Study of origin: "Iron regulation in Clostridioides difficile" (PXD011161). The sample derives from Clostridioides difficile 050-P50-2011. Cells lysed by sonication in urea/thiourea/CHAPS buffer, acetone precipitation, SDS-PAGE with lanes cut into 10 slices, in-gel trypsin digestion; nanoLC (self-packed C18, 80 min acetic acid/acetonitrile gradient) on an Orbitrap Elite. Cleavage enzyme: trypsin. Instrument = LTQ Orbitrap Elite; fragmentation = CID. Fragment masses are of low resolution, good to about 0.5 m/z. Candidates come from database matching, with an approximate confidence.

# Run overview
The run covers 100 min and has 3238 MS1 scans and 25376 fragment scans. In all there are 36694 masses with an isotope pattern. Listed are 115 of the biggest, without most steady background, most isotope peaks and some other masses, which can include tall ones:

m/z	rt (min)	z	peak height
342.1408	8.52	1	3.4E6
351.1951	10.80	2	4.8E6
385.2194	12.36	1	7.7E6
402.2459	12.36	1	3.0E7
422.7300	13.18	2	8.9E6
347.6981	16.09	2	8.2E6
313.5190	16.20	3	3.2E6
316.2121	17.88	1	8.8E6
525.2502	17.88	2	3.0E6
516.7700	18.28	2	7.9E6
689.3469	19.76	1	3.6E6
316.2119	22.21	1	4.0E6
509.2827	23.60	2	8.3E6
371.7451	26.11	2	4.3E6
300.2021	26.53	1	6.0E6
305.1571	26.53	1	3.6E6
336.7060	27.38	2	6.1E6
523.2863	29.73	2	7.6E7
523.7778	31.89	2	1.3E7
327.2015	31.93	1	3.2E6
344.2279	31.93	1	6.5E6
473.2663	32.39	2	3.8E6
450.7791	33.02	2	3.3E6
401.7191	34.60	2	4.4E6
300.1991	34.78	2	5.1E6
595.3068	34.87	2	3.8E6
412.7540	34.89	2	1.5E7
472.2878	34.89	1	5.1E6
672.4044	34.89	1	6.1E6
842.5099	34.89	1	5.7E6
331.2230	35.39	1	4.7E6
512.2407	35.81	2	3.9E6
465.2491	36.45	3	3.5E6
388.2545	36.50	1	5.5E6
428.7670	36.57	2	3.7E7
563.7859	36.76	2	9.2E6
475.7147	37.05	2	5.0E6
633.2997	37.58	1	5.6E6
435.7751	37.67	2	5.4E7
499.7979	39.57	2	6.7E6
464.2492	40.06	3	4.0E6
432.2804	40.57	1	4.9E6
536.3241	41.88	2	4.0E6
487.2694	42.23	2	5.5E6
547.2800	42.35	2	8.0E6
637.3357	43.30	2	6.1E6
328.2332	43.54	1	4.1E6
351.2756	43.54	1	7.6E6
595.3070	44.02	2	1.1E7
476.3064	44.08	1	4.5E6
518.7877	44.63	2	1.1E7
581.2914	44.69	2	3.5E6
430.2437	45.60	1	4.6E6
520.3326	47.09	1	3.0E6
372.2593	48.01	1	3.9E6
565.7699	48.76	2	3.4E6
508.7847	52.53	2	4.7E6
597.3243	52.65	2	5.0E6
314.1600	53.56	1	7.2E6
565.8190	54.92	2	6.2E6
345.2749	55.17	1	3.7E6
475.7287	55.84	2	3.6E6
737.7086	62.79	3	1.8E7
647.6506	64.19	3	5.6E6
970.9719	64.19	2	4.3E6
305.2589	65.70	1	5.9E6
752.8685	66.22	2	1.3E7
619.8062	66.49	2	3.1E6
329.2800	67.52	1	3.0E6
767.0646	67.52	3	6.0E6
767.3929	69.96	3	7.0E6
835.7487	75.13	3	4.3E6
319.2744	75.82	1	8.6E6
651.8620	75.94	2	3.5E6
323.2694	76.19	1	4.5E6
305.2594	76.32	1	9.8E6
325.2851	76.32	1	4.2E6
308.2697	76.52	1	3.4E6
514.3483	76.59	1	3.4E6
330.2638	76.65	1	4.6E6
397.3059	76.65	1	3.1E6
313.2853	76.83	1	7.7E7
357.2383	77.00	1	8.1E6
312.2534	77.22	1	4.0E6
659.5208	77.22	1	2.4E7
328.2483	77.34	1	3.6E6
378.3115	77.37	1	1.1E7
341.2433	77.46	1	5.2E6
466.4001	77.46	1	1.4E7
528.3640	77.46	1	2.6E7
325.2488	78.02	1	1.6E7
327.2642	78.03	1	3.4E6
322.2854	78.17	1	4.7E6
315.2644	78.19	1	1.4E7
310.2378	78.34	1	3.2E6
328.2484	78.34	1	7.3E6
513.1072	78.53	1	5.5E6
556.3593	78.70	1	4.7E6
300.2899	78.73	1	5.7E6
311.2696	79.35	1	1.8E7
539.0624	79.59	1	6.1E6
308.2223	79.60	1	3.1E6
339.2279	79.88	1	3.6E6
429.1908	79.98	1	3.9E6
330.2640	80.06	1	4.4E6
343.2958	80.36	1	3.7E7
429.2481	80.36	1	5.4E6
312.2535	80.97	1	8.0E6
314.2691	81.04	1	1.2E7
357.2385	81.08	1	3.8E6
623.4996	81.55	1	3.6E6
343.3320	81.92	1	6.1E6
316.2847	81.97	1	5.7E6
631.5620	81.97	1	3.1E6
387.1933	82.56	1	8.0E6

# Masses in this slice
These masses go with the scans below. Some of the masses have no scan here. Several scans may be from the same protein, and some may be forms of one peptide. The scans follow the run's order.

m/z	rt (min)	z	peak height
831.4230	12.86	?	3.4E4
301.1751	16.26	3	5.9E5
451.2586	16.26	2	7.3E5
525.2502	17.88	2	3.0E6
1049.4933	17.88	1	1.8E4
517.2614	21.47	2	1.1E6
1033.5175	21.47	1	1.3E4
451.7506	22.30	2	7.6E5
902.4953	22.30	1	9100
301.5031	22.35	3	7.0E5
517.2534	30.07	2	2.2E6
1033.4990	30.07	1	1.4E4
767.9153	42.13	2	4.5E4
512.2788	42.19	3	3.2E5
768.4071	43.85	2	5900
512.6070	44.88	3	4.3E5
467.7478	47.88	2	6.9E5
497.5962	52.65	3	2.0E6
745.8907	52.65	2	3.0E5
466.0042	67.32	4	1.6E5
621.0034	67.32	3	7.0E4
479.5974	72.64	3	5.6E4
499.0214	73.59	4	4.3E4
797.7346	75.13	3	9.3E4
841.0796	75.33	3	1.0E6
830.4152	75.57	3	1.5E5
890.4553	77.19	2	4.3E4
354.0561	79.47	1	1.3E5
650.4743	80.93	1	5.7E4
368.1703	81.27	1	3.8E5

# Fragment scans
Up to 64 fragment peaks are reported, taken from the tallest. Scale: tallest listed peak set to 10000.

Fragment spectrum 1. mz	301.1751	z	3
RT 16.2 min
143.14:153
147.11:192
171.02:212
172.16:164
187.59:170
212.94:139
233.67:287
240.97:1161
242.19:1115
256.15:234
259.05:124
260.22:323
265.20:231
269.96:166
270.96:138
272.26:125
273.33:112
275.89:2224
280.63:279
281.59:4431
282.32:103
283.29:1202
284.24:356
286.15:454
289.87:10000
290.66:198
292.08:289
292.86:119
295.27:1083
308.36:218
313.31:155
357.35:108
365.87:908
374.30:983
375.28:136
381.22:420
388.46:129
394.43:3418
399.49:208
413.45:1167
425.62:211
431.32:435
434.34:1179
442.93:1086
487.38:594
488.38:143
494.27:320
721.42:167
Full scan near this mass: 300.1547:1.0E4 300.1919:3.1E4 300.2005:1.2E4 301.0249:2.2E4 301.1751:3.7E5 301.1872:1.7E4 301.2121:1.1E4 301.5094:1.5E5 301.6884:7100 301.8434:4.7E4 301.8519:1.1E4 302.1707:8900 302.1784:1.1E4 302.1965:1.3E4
Identified fragments: y2 (260.22); y3 (374.30); y4 (487.38); y5²⁺ (308.36); y6²⁺ (365.87); y7²⁺ (394.43); parent-H2O³⁺ (295.27); y3 13C (375.28); y4 13C (488.38)
Suggested sequence: NGDKINIK 0.99

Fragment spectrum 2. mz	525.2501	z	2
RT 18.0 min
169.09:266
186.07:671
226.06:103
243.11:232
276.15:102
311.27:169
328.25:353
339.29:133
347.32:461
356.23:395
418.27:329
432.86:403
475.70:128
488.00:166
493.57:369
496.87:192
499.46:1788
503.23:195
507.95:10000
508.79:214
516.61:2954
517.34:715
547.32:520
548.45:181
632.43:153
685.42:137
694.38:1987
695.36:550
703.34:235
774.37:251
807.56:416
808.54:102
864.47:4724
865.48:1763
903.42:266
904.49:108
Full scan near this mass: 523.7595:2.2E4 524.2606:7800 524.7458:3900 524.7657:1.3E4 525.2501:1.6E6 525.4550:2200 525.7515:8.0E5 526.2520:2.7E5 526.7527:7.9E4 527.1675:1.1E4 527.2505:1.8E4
Identified fragments: y2 (276.15); y3 (347.32); y4 (418.27); y5 (547.32); y6 (694.38); y7 (807.56); y8 (864.47); y8²⁺ (432.86); b2 (186.07); b3 (243.11); b4 (356.23); b5 (503.23); b7 (703.34); b8 (774.37); b9 (903.42); b2-NH3 (169.09); a4 (328.25); parent-H2O²⁺ (516.61); y5 13C (548.45); y6 13C (695.36); y7 13C (808.54); y8 13C (865.48); b9 13C (904.49)
Suggested sequence: GQGIM[+15.9949]EAAEK 0.99

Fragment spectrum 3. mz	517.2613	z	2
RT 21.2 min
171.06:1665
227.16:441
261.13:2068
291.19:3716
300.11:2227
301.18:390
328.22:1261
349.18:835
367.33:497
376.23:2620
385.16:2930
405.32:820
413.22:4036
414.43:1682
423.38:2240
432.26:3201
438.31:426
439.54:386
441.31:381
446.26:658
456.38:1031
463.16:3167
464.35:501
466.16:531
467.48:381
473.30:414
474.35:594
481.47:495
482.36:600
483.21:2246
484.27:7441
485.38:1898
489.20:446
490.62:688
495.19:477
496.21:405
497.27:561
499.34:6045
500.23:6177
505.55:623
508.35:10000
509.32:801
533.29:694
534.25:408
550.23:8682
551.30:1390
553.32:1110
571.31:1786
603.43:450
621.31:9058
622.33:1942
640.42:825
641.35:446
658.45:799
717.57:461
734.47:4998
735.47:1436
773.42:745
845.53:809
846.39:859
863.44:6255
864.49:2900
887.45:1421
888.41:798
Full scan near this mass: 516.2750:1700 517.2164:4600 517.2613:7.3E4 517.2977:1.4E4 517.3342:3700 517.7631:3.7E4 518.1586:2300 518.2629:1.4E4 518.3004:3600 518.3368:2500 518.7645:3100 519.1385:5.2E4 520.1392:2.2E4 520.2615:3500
Identified fragments: y2 (261.13); y3 (376.23); y4 (463.16); y5 (550.23); y6 (621.31); y7 (734.47); y8 (863.44); y8²⁺ (432.26); b2 (171.06); b3 (300.11); b4 (413.22); b5 (484.27); b6 (571.31); b7 (658.45); b8 (773.42); b9 (887.45); y4-NH3 (446.26); y5-NH3 (533.29); y8-NH3 (846.39); y8-H2O²⁺ (423.38); b5-H2O (466.16); b6-H2O (553.32); b7-H2O (640.42); a4 (385.16); parent-H2O²⁺ (508.35); y4 13C (464.35); b5 13C (485.38); y5 13C (551.30); y6 13C (622.33); b7-H2O 13C (641.35); y7 13C (735.47); y8 13C (864.49); b9 13C (888.41)
Suggested sequence: AVELASSN[+0.9840]NK 0.90; or AVELASSNN[+0.9840]K 0.05

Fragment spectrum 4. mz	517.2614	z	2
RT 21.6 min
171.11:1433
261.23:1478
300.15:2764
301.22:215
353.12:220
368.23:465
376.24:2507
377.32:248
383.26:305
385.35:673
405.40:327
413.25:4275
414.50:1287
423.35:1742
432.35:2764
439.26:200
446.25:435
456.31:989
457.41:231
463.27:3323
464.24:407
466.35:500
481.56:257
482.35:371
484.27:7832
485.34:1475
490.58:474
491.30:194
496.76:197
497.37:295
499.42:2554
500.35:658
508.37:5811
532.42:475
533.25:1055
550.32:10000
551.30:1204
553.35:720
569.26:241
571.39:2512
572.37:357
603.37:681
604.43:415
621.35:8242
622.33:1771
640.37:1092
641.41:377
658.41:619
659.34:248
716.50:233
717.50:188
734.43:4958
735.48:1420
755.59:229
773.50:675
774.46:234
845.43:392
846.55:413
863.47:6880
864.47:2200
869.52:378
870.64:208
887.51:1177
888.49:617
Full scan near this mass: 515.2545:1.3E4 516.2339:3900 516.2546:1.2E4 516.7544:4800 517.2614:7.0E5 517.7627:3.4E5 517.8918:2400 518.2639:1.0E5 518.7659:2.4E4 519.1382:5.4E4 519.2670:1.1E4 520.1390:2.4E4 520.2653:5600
Same precursor as scan 3 and at about the same time. Shared peaks include scan 3's y2, y3, y4, y5, y6, y7, y8 and y8²⁺.
Identified fragments: y2 (261.23); y3 (376.24); y4 (463.27); y5 (550.32); y6 (621.35); y7 (734.43); y8 (863.47); y8²⁺ (432.35); b2 (171.11); b3 (300.15); b4 (413.25); b5 (484.27); b6 (571.39); b7 (658.41); b8 (773.50); b9 (887.51); y4-NH3 (446.25); y5-NH3 (533.25); y6-H2O (603.37); y7-H2O (716.50); y8-H2O (845.43); y8-H2O²⁺ (423.35); b5-H2O (466.35); b6-H2O (553.35); b7-H2O (640.37); b9-H2O (869.52); a4 (385.35); a5 (456.31); parent-H2O²⁺ (508.37); y3 13C (377.32); y4 13C (464.24); b5 13C (485.34); y5 13C (551.30); b6 13C (572.37); y6 13C (622.33); b7-H2O 13C (641.41); b7 13C (659.34); y7 13C (735.48); b8 13C (774.46); y8 13C (864.47); b9-H2O 13C (870.64); b9 13C (888.49)
Suggested sequence: AVELASSN[+0.9840]NK 0.95; or AVELASSNN[+0.9840]K 0.05

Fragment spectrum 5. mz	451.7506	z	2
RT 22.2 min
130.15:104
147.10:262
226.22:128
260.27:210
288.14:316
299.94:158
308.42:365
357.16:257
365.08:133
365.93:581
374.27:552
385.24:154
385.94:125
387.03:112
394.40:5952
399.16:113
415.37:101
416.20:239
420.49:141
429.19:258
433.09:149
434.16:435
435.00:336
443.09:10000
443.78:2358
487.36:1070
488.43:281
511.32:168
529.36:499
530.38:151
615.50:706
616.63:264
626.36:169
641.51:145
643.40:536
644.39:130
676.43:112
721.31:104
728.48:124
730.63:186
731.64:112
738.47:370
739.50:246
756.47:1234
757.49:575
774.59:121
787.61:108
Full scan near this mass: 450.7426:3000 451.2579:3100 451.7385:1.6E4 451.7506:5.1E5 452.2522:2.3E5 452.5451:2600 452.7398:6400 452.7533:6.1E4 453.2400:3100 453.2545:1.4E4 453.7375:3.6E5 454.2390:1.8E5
Relative to scan 1, the neutral mass is about 0.98 Da heavier. The peaks in common include scan 1's y2, y3, y4, y5²⁺, y6²⁺ and y7²⁺.
Identified fragments: y1 (147.10); y2 (260.27); y3 (374.27); y4 (487.36); y5 (615.50); y5²⁺ (308.42); y6²⁺ (365.93); y7²⁺ (394.40); b3 (288.14); b4 (416.20); b5 (529.36); b6 (643.40); b7 (756.47); b7-H2O (738.47); parent-H2O²⁺ (443.09); y4 13C (488.43); b5 13C (530.38); y5 13C (616.63); b6 13C (644.39); b7 13C (757.49)
Suggested sequence: N[+0.9840]GDKINIK 0.99

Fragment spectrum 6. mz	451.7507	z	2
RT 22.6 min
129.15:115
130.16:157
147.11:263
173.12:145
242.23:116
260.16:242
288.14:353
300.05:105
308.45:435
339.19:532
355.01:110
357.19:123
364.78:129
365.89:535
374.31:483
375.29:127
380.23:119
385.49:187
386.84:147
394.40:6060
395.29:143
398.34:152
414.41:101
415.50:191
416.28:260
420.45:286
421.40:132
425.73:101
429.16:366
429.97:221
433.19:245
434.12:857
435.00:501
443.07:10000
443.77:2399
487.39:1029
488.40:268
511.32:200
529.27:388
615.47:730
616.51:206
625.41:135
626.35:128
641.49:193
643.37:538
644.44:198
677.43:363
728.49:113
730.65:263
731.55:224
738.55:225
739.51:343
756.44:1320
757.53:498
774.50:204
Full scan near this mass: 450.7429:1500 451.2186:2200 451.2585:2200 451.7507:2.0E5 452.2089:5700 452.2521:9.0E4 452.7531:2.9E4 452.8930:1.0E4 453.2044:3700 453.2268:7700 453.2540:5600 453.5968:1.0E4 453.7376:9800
Same precursor as scan 5 and at about the same time. The peaks in common include that scan's b7, y1, y3, y4, y5, y5²⁺, y6²⁺ and y7²⁺.
Identified fragments: y1 (147.11); y3 (374.31); y4 (487.39); y5 (615.47); y5²⁺ (308.45); y6 (730.65); y6²⁺ (365.89); y7²⁺ (394.40); b3 (288.14); b4 (416.28); b5 (529.27); b6 (643.37); b7 (756.44); b7-H2O (738.55); b7-NH3 (739.51); parent-H2O²⁺ (443.07); y3 13C (375.29); y4 13C (488.40); y5 13C (616.51); b6 13C (644.44); b7 13C (757.53)
Suggested sequence: N[+0.9840]GDKINIK 0.99

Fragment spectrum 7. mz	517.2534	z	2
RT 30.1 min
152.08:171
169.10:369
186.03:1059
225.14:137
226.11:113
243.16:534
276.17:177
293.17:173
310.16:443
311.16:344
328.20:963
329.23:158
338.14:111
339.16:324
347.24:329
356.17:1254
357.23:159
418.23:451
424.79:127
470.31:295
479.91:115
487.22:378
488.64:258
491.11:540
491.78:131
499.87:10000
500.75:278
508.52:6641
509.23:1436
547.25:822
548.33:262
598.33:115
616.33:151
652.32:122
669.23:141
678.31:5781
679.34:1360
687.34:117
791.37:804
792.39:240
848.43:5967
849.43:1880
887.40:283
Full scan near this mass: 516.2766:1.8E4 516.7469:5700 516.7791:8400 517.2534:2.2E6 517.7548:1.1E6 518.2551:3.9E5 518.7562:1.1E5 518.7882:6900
Relative to scan 2, the neutral mass is about 15.99 Da lighter. The peaks in common include that scan's b2, b3, b4, y2, y3, y4 and y5. Shifted by that mass: scan 2's b5 to 487.22, b7 to 687.34, b9 to 887.40, y6 to 678.31, y7 to 791.37.
Identified fragments: y2 (276.17); y3 (347.24); y4 (418.23); y5 (547.25); y6 (678.31); y7 (791.37); y8 (848.43); y9²⁺ (488.64); b2 (186.03); b3 (243.16); b4 (356.17); b5 (487.22); b7 (687.34); b9 (887.40); b2-NH3 (169.10); b4-NH3 (339.16); b5-NH3 (470.31); a4 (328.20); parent-H2O²⁺ (508.52); parent-NH3²⁺ (509.23); b4 13C (357.23); y5 13C (548.33); y6 13C (679.34); y7 13C (792.39); y8 13C (849.43)
Suggested sequence: GQGIMEAAEK 0.99

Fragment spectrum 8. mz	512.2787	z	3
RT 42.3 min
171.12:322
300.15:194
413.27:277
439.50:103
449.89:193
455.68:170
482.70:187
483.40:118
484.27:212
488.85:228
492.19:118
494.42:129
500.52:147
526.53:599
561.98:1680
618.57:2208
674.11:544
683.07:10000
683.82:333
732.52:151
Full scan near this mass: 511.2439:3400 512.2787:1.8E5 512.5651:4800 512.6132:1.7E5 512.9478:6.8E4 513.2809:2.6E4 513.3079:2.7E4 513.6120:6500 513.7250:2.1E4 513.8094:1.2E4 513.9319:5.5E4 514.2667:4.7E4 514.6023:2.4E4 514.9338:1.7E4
Relative to scan 4, this peptide measures about 501.31 Da heavier. The peaks in common include scan 4's b2, b4 and b5. Moved by the same mass, divided by the ion's charge: scan 4's y8²⁺ to 683.07 (y12²⁺ here).
Identified fragments: y9²⁺ (526.53); y10²⁺ (561.98); y11²⁺ (618.57); y12²⁺ (683.07); y13³⁺ (488.85); b2 (171.12); b4 (413.27); b5 (484.27)
Suggested sequence: AVELASSNNKLNFK 0.99

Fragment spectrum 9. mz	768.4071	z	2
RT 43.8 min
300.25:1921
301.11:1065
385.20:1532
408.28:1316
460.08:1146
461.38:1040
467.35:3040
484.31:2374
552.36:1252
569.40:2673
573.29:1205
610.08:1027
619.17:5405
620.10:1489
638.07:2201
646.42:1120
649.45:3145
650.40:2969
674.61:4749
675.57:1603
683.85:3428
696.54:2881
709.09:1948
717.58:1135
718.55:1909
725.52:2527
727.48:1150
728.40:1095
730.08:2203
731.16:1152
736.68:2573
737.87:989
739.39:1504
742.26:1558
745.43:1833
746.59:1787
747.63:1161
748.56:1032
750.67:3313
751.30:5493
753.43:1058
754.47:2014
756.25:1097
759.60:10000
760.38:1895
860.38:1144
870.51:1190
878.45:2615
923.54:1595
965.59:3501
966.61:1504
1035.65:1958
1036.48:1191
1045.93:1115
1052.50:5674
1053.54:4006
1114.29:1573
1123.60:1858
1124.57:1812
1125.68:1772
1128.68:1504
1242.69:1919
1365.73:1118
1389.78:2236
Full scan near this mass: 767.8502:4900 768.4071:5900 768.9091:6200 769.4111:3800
Relative to scan 4, the neutral mass is about 502.29 Da heavier. Shared peaks include that scan's b3 and b5. Shifted by that mass: that scan's b9 to 1389.78 (b13 here), y3 to 878.45 (y7 here), y4 to 965.59 (y8 here), y5 to 1052.50 (y9 here), y6 to 1123.60 (y10 here).
Identified fragments: y3 (408.28); y5 (649.45); y7 (878.45); y8 (965.59); y9 (1052.50); y10 (1123.60); y11²⁺ (619.17); y12 (1365.73); y12²⁺ (683.85); b3 (300.25); b5 (484.31); b11 (1128.68); b12 (1242.69); b13 (1389.78); y9-NH3 (1035.65); y12-H2O²⁺ (674.61); b8-H2O (754.47); b9-NH3 (870.51); a4 (385.20); parent-H2O²⁺ (759.60); y8 13C (966.61); y9-NH3 13C (1036.48); y9 13C (1053.54)
Suggested sequence: AVELASSNN[+0.9840]KLNFK 0.50; or AVELASSN[+0.9840]NKLNFK 0.45

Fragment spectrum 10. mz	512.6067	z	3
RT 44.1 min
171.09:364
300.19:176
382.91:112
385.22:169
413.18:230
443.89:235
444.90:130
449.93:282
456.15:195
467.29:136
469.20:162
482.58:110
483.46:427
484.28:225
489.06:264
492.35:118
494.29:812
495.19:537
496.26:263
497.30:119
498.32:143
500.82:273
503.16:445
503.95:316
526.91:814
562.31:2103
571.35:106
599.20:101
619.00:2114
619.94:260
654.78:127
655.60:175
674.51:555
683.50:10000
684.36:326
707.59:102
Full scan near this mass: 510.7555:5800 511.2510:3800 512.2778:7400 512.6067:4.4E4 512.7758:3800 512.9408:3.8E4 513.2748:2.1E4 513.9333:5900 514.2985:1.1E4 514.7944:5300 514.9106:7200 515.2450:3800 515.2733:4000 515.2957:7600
Identified fragments: y9²⁺ (526.91); y10²⁺ (562.31); y11²⁺ (619.00); y12²⁺ (683.50); y13³⁺ (489.06); b2 (171.09); b4 (413.18); b9²⁺ (443.89); y12-H2O²⁺ (674.51)
Suggested sequence: AVELASSNNKLN[+0.9840]FK 0.35; or AVELASSNN[+0.9840]KLNFK 0.35; or AVELASSN[+0.9840]NKLNFK 0.15

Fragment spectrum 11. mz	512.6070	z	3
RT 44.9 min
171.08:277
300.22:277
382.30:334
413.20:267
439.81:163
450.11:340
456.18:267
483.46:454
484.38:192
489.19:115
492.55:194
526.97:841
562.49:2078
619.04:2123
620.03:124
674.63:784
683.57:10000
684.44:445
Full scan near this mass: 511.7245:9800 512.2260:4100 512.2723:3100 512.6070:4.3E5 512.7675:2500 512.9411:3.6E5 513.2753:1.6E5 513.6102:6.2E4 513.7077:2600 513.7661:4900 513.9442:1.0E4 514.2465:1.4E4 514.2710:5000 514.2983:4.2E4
Compared with scan 8, the neutral mass is about 0.98 Da heavier. The peaks in common include that scan's b2, b4, y9²⁺ and y11²⁺.
Identified fragments: y6²⁺ (382.30); y8²⁺ (483.46); y9²⁺ (526.97); y10²⁺ (562.49); y11²⁺ (619.04); y12²⁺ (683.57); b2 (171.08); b3 (300.22); b4 (413.20)
Suggested sequence: AVELASSN[+0.9840]NKLNFK 0.60; or AVELASSNN[+0.9840]KLNFK 0.20; or AVELASSNNKLN[+0.9840]FK 0.20

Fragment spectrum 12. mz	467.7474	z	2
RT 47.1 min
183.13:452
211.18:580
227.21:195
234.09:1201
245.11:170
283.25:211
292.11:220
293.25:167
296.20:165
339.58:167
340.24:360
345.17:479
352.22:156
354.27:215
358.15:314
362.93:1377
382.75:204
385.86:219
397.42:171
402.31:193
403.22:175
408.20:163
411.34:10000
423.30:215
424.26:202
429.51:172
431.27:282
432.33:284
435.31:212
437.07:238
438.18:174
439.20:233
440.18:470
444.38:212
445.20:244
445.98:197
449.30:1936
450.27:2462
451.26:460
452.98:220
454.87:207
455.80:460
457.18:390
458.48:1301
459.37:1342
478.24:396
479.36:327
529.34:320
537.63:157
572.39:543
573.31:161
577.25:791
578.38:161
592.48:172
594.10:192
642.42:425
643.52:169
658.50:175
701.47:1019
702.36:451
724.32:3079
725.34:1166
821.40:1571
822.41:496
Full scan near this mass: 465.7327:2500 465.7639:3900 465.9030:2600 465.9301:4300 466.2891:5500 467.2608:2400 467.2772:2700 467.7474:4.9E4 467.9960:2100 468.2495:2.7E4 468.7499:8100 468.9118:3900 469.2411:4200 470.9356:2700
Identified fragments: y2 (234.09); y4 (478.24); y5 (577.25); y6 (724.32); y7 (821.40); y7²⁺ (411.34); b2 (211.18); b3 (358.15); b4 (457.18); b5 (572.39); b6 (701.47); y3-H2O (345.17); b3-H2O (340.24); b4-H2O (439.20); a2 (183.13); y6²⁺ or y3 (362.93); parent-H2O²⁺ (458.48); b5 13C (573.31); y5 13C (578.38); b6 13C (702.36); y6 13C (725.34); y7 13C (822.41)
Suggested sequence: LPFVDESK 0.99

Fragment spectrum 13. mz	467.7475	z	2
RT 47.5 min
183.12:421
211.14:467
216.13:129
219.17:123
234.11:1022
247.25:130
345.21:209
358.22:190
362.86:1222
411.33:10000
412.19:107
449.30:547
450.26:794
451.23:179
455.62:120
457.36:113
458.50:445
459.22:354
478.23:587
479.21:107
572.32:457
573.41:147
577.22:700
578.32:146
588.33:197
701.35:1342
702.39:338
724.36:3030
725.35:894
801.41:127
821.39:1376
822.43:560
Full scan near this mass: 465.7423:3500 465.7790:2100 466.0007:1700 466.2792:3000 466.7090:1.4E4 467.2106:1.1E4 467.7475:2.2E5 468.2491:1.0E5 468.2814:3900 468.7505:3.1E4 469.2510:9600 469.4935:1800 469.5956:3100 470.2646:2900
The same precursor as scan 12 and at about the same time. Shared peaks include that scan's b5, b6, y2, y4, y5, y6, y7 and y7²⁺.
Identified fragments: y2 (234.11); y4 (478.23); y5 (577.22); y6 (724.36); y6²⁺ (362.86); y7 (821.39); y7²⁺ (411.33); b2 (211.14); b3 (358.22); b5 (572.32); b6 (701.35); y3-H2O (345.21); a2 (183.12); y4 13C (479.21); b5 13C (573.41); y5 13C (578.32); b6 13C (702.39); y6 13C (725.35); y7 13C (822.43)
Suggested sequence: LPFVDESK 0.99

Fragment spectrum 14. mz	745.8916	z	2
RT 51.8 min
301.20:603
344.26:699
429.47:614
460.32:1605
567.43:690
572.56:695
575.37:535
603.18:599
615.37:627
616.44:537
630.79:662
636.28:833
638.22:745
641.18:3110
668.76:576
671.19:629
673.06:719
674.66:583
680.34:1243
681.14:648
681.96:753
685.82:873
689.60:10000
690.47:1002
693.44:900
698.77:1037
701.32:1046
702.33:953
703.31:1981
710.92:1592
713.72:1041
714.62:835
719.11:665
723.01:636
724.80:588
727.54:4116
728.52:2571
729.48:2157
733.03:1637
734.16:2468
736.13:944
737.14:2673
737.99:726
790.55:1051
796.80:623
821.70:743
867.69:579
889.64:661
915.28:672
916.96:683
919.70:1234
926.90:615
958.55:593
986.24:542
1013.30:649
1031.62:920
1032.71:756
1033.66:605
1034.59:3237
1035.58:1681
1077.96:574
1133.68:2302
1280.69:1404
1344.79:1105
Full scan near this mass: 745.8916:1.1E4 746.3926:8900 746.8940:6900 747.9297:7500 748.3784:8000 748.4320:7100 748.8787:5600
Compared with scan 13, this peptide measures about 556.29 Da heavier. The peaks in common include scan 13's b6. Shifted by that mass, divided by the ion's charge: that scan's y2 to 790.55 (y7 here), y4 to 1034.59 (y9 here), y5 to 1133.68 (y10 here), y6 to 1280.69 (y11 here), y6²⁺ to 641.18 (y11²⁺ here).
Identified fragments: y4 (460.32); y5 (575.37); y7 (790.55); y8 (919.70); y9 (1034.59); y10 (1133.68); y10²⁺ (567.43); y11 (1280.69); y11²⁺ (641.18); y12²⁺ (689.60); b6 (701.32); b9 (1031.62); b12 (1344.79); a4 (429.47); parent-H2O²⁺ (737.14); b9 13C (1032.71); y9 13C (1035.58)
Suggested sequence: LPFVDESKDAIEK 0.99

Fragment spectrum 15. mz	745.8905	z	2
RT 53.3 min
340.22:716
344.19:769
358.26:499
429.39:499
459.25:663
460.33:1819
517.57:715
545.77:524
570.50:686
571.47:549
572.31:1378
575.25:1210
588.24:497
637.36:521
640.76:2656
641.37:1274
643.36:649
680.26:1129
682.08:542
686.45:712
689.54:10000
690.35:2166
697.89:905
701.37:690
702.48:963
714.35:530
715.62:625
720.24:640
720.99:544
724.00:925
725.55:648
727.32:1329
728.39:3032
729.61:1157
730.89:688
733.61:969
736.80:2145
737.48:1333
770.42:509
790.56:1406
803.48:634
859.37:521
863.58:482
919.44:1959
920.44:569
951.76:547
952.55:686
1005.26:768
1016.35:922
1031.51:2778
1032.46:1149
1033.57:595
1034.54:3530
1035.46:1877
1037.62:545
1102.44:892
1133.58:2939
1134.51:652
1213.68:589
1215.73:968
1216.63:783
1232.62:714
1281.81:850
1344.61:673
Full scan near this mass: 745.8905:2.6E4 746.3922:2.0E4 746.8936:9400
Same precursor as scan 14. Shared peaks include scan 14's y4, y5, y7, y8, y9, y10, y11²⁺ and y12²⁺.
Identified fragments: y4 (460.33); y5 (575.25); y7 (790.56); y8 (919.44); y9 (1034.54); y10 (1133.58); y11²⁺ (640.76); y12²⁺ (689.54); b3 (358.26); b5 (572.31); b6 (701.37); b9 (1031.51); b10 (1102.44); b11 (1215.73); b12 (1344.61); y6-NH3 (686.45); b3-H2O (340.22); b7-H2O (770.42); a4 (429.39); parent-H2O²⁺ (736.80); y8 13C (920.44); b9 13C (1032.46); y9 13C (1035.46); y10 13C (1134.51); b11 13C (1216.63)
Suggested sequence: LPFVDESKDAIEK 0.99

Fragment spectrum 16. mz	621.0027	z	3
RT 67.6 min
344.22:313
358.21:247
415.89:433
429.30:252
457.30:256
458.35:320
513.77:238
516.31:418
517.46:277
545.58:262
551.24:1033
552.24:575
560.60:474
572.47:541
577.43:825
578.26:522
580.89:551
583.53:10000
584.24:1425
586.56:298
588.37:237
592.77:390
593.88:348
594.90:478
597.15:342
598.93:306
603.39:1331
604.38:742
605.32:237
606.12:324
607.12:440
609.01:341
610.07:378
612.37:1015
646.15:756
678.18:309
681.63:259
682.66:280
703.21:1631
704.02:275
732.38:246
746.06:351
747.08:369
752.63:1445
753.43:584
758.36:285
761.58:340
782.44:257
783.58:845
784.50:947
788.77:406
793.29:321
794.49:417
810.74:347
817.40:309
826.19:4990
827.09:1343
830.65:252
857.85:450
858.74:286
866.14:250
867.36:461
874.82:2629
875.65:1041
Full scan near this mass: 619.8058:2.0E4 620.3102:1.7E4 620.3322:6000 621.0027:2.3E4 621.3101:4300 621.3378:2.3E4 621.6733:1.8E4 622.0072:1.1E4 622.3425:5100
Compared with scan 14, the neutral mass is about 370.22 Da heavier. Shifted by that mass, divided by the ion's charge: that scan's y10²⁺ to 752.63 (y13²⁺ here), y11²⁺ to 826.19 (y14²⁺ here), y12²⁺ to 874.82 (y15²⁺ here).
Identified fragments: y12²⁺ (703.21); y13²⁺ (752.63); y14²⁺ (826.19); y14³⁺ (551.24); y15²⁺ (874.82); y15³⁺ (583.53); b3 (358.21); b4 (457.30); b14-H2O²⁺ (784.50)
Suggested sequence: LPFVDESKDAIEKIEK 0.99

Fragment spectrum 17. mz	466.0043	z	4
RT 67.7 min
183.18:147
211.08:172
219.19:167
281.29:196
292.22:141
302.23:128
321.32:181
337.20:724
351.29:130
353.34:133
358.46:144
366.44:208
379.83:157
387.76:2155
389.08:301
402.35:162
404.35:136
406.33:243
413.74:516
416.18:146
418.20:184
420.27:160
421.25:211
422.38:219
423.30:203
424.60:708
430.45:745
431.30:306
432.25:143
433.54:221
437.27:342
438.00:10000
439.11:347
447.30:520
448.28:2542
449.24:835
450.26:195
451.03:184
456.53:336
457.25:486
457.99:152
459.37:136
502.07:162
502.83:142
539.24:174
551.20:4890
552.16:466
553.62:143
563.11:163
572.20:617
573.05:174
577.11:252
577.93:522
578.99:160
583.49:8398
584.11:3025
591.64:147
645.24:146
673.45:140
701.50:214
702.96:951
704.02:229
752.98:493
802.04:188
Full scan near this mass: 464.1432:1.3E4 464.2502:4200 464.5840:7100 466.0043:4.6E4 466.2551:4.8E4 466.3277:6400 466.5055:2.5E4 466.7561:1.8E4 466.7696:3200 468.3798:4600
The same neutral mass as scan 16, in a different charge state and at about the same time. The peaks in common include scan 16's b4, y12²⁺, y14³⁺ and y15³⁺.
Identified fragments: y3 (389.08); y10³⁺ (387.76); y12²⁺ (702.96); y14³⁺ (551.20); y15³⁺ (583.49); b4 (457.25); b5 (572.20); b5 13C (573.05)
Suggested sequence: LPFVDESKDAIEKIEK 0.99

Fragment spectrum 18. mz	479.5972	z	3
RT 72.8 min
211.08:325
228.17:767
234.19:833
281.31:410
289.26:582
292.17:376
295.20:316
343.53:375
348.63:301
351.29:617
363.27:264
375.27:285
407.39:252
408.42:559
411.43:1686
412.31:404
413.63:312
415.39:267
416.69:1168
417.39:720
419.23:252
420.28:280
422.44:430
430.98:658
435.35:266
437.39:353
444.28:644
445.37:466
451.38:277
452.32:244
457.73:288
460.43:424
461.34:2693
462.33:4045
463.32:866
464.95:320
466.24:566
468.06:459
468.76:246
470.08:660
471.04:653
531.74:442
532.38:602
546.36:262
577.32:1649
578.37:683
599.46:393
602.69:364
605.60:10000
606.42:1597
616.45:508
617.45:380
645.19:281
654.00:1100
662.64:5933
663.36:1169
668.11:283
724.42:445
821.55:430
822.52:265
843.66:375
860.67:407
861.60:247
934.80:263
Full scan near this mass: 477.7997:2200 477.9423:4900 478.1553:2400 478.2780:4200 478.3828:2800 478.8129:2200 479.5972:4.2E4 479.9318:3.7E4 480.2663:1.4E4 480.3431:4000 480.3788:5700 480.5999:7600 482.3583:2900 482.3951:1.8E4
Relative to scan 13, this peptide measures about 502.29 Da heavier. Shared peaks include that scan's y2, y5, y6, y7 and y7²⁺. Shifted by that mass: that scan's b3 to 860.67 (b7 here).
Identified fragments: y2 (234.19); y3 (363.27); y5 (577.32); y6 (724.42); y7 (821.55); y7²⁺ (411.43); y10²⁺ (605.60); y11²⁺ (662.64); b2 (228.17); b3 (375.27); b5 (616.45); b7 (860.67); y4-NH3 (461.34); y5 13C (578.37); y7 13C (822.52); b7 13C (861.60)
Suggested sequence: LNFKLPFVDESK 0.99

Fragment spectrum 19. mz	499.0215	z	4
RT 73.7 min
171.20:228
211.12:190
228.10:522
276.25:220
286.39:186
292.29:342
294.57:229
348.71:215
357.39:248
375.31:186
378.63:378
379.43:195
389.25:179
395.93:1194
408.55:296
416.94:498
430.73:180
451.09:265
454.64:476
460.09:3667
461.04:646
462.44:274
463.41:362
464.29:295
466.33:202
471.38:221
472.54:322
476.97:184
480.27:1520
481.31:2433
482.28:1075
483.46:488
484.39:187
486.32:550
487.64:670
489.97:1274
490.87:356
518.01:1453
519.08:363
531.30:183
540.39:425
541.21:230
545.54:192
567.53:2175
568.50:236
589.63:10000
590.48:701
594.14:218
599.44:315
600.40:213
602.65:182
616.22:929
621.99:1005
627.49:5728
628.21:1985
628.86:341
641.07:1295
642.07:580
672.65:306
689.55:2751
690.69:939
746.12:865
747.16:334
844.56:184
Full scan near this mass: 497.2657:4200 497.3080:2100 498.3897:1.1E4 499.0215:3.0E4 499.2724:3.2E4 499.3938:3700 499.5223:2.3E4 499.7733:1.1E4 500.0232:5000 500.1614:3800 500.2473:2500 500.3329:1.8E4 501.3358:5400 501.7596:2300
Against scan 18, this peptide measures about 556.29 Da heavier. The peaks in common include scan 18's b2 and b5. Moved by the same mass, divided by the ion's charge: scan 18's y7²⁺ to 689.55 (y12²⁺ here).
Identified fragments: y7²⁺ (395.93); y9²⁺ (518.01); y11²⁺ (641.07); y12²⁺ (689.55); y13²⁺ (746.12); y15³⁺ (589.63); y16³⁺ (627.49); b2 (228.10); b5 (616.22); b8²⁺ (480.27); y4 or y8²⁺ (460.09); y10²⁺ or b15-H2O³⁺ (567.53)
Suggested sequence: LNFKLPFVDESKDAIEK 0.99

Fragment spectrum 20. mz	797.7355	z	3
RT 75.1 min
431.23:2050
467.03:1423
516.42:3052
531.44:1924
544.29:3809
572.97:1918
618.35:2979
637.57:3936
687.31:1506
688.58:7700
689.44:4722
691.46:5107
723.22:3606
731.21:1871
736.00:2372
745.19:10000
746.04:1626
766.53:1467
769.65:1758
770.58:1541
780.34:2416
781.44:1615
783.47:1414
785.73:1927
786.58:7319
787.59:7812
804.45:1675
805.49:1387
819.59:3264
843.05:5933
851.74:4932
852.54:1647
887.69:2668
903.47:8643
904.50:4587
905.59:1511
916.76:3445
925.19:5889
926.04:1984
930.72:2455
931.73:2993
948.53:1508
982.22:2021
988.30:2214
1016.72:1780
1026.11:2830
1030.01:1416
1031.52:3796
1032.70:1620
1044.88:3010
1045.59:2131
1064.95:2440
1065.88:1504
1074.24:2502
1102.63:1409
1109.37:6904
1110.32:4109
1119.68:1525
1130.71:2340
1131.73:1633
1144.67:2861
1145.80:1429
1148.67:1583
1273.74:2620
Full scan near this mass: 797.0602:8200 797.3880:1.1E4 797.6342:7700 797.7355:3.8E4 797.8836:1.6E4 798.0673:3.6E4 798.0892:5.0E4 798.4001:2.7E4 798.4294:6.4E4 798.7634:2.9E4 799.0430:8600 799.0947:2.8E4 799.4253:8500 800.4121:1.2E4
Identified fragments: y4 (531.44); y5 (618.35); y7 (804.45); y8 (903.47); y9 (1016.72); y10 (1130.71); b6 (766.53); b10 (1148.67); b12²⁺ (688.58); b13²⁺ (745.19); b15²⁺ (851.74); b16²⁺ (887.69); b18²⁺ (988.30); b19²⁺ (1044.88); b20²⁺ (1109.37); b9-H2O (1031.52); b13-H2O²⁺ (736.00); b15-H2O²⁺ (843.05); y8 13C (904.50); b9-H2O 13C (1032.70); y10 13C (1131.73)
Suggested sequence: FM[+15.9949]LDDKPDAVINIVDASNIER 0.99

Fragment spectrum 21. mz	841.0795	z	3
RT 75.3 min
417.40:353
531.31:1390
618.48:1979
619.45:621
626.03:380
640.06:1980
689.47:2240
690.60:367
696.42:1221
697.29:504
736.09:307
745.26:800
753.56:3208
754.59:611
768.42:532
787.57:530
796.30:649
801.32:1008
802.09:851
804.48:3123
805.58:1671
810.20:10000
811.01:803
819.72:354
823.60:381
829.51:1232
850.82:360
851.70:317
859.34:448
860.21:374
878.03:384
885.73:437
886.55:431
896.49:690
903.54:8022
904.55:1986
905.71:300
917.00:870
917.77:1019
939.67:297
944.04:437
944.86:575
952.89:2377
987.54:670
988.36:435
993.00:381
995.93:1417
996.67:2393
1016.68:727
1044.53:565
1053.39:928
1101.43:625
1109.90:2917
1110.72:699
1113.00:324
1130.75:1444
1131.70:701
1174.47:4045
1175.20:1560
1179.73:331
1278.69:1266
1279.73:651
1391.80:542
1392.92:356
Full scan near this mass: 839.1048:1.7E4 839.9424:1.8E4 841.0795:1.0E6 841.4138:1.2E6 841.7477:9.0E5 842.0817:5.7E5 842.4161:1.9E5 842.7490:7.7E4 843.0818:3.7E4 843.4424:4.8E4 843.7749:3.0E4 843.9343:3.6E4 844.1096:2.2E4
Against scan 20, the neutral mass is about 130.03 Da heavier. The peaks in common include scan 20's y4, y5, y7, y8 and y9. Shifted by that mass, divided by the ion's charge: scan 20's b6 to 896.49 (b7 here), b10 to 1278.69 (b11 here), b12²⁺ to 753.56 (b13²⁺ here), b13²⁺ to 810.20 (b14²⁺ here), b15²⁺ to 917.00 (b16²⁺ here).
Identified fragments: y3 (417.40); y4 (531.31); y5 (618.48); y6 (689.47); y7 (804.48); y8 (903.54); y9 (1016.68); b6 (768.42); b7 (896.49); b10 (1179.73); b11 (1278.69); b11²⁺ (640.06); b12 (1391.80); b12²⁺ (696.42); b13²⁺ (753.56); b14²⁺ (810.20); b16²⁺ (917.00); b17²⁺ (952.89); b18²⁺ (995.93); b19²⁺ (1053.39); b20²⁺ (1109.90); b21²⁺ (1174.47); b14-H2O²⁺ or b14-NH3²⁺ (801.32); y10 or y20²⁺ (1130.75); y5 13C (619.45); y6 13C (690.60); y7 13C (805.58); y8 13C (904.55); b11 13C (1279.73); b12 13C (1392.92)
Suggested sequence: NFM[+31.9898]LDDKPDAVINIVDASNIER 0.80

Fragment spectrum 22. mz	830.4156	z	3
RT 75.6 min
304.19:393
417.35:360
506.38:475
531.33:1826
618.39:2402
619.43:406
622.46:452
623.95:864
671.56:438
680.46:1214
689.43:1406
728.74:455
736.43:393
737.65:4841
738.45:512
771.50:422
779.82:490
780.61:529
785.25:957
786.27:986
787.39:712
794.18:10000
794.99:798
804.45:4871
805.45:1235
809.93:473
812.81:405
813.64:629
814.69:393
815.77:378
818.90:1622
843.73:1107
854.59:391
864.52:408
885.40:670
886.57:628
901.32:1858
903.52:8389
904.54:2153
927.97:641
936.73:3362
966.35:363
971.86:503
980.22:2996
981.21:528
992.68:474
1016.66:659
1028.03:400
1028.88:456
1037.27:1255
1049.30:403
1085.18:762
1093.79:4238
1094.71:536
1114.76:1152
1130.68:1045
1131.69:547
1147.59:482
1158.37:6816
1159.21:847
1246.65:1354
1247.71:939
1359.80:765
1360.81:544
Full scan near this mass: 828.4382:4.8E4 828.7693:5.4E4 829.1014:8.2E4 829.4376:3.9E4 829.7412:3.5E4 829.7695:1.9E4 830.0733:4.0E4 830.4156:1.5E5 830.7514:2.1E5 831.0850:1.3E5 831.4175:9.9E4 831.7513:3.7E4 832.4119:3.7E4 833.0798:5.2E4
Compared with scan 20, the neutral mass is about 98.04 Da heavier. Shared peaks include scan 20's y4, y5, y7, y8, y9 and y10. Shifted by that mass, divided by the ion's charge: that scan's b6 to 864.52 (b7 here), b10 to 1246.65 (b11 here), b12²⁺ to 737.65 (b13²⁺ here), b13²⁺ to 794.18 (b14²⁺ here), b16²⁺ to 936.73 (b17²⁺ here).
Identified fragments: y2 (304.19); y3 (417.35); y4 (531.33); y5 (618.39); y6 (689.43); y7 (804.45); y8 (903.52); y9 (1016.66); y10 (1130.68); y11²⁺ (622.46); y15²⁺ (813.64); y18²⁺ (992.68); y19²⁺ (1049.30); y20²⁺ (1114.76); b4 (506.38); b6 (736.43); b7 (864.52); b10 (1147.59); b11 (1246.65); b12 (1359.80); b12²⁺ (680.46); b13²⁺ (737.65); b14²⁺ (794.18); b15²⁺ (843.73); b16²⁺ (901.32); b17²⁺ (936.73); b18²⁺ (980.22); b19²⁺ (1037.27); b20²⁺ (1093.79); b21²⁺ (1158.37); y8-H2O (885.40); b14-H2O²⁺ (785.25); b19-H2O²⁺ (1028.03); b11²⁺ or y17³⁺ (623.95); y5 13C (619.43); y7 13C (805.45); y8 13C (904.54); y10 13C (1131.69); b11 13C (1247.71); b12 13C (1360.81)
Suggested sequence: NFMLDDKPDAVINIVDASNIER 0.99

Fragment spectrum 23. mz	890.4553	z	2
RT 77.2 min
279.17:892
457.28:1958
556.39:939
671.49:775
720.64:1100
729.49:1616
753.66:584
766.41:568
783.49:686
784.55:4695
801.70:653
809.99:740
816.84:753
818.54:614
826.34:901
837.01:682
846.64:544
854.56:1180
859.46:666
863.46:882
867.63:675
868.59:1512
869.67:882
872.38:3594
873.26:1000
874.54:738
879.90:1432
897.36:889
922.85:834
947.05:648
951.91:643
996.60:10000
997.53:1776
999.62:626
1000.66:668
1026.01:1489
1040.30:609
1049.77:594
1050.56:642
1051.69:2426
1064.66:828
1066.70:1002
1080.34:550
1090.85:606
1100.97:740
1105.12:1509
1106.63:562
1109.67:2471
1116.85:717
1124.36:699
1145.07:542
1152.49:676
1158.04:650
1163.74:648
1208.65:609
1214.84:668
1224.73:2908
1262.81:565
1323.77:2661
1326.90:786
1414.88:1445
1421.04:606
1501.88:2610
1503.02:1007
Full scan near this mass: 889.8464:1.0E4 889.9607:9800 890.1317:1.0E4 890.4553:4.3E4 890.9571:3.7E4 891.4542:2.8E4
Identified fragments: y2 (279.17); y6 (729.49); y9 (996.60); y10 (1109.67); y11 (1224.73); y12 (1323.77); b4 (457.28); b5 (556.39); b6 (671.49); b7 (784.55); b10 (1051.69); b11 (1214.84); b13 (1414.88); b14 (1501.88); b7-H2O (766.41); b8-H2O (863.46); y9 13C (997.53); b14 13C (1503.02)
Suggested sequence: DVEIVDLPGIYSLSPY 0.99

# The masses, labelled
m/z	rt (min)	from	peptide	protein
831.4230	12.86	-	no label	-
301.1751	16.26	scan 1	NGDKINIK	feoB1
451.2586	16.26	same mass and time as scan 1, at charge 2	NGDKINIK	feoB1
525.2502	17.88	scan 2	GQGIM[+15.9949]EAAEK	feoB1
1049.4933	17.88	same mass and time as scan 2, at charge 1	GQGIM[+15.9949]EAAEK	feoB1
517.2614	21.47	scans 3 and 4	AVELASSN[+0.9840]NK (site uncertain)	feoB1
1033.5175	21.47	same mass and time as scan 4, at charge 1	AVELASSN[+0.9840]NK (site uncertain)	feoB1
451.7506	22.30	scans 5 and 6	N[+0.9840]GDKINIK	feoB1
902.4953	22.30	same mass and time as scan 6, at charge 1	N[+0.9840]GDKINIK	feoB1
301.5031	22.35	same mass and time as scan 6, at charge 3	N[+0.9840]GDKINIK	feoB1
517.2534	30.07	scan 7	GQGIMEAAEK	feoB1
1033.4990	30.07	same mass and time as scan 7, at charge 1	GQGIMEAAEK	feoB1
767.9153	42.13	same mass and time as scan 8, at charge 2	AVELASSNNKLNFK	feoB1
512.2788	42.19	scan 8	AVELASSNNKLNFK	feoB1
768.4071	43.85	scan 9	AVELASSNN[+0.9840]KLNFK (site uncertain)	feoB1
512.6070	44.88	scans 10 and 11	AVELASSN[+0.9840]NKLNFK (site uncertain)	feoB1
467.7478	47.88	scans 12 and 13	LPFVDESK	feoB1
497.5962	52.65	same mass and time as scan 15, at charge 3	LPFVDESKDAIEK	feoB1
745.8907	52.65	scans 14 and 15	LPFVDESKDAIEK	feoB1
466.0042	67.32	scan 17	LPFVDESKDAIEKIEK	feoB1
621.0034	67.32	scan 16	LPFVDESKDAIEKIEK	feoB1
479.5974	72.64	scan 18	LNFKLPFVDESK	feoB1
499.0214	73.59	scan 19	LNFKLPFVDESKDAIEK	feoB1
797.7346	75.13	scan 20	FM[+15.9949]LDDKPDAVINIVDASNIER	feoB1
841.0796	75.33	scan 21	NFM[+31.9898]LDDKPDAVINIVDASNIER (uncertain)	feoB1, if the peptide is right
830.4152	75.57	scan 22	NFMLDDKPDAVINIVDASNIER	feoB1
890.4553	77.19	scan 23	DVEIVDLPGIYSLSPY	feoB1
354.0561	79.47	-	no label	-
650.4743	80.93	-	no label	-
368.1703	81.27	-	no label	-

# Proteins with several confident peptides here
- Scans 1, 2, 3, 4, 5, 6, 7, 8, 9, 10, 11, 12, 13, 14, 15, 16, 17, 18, 19, 20, 22 and 23: 12 peptides of Ferrous iron transport protein B (feoB1, Q18BZ8). These scans cover residues 49-64, 73-94, 122-129 and 147-186 of its 718 residues. Scan 21 may belong here too.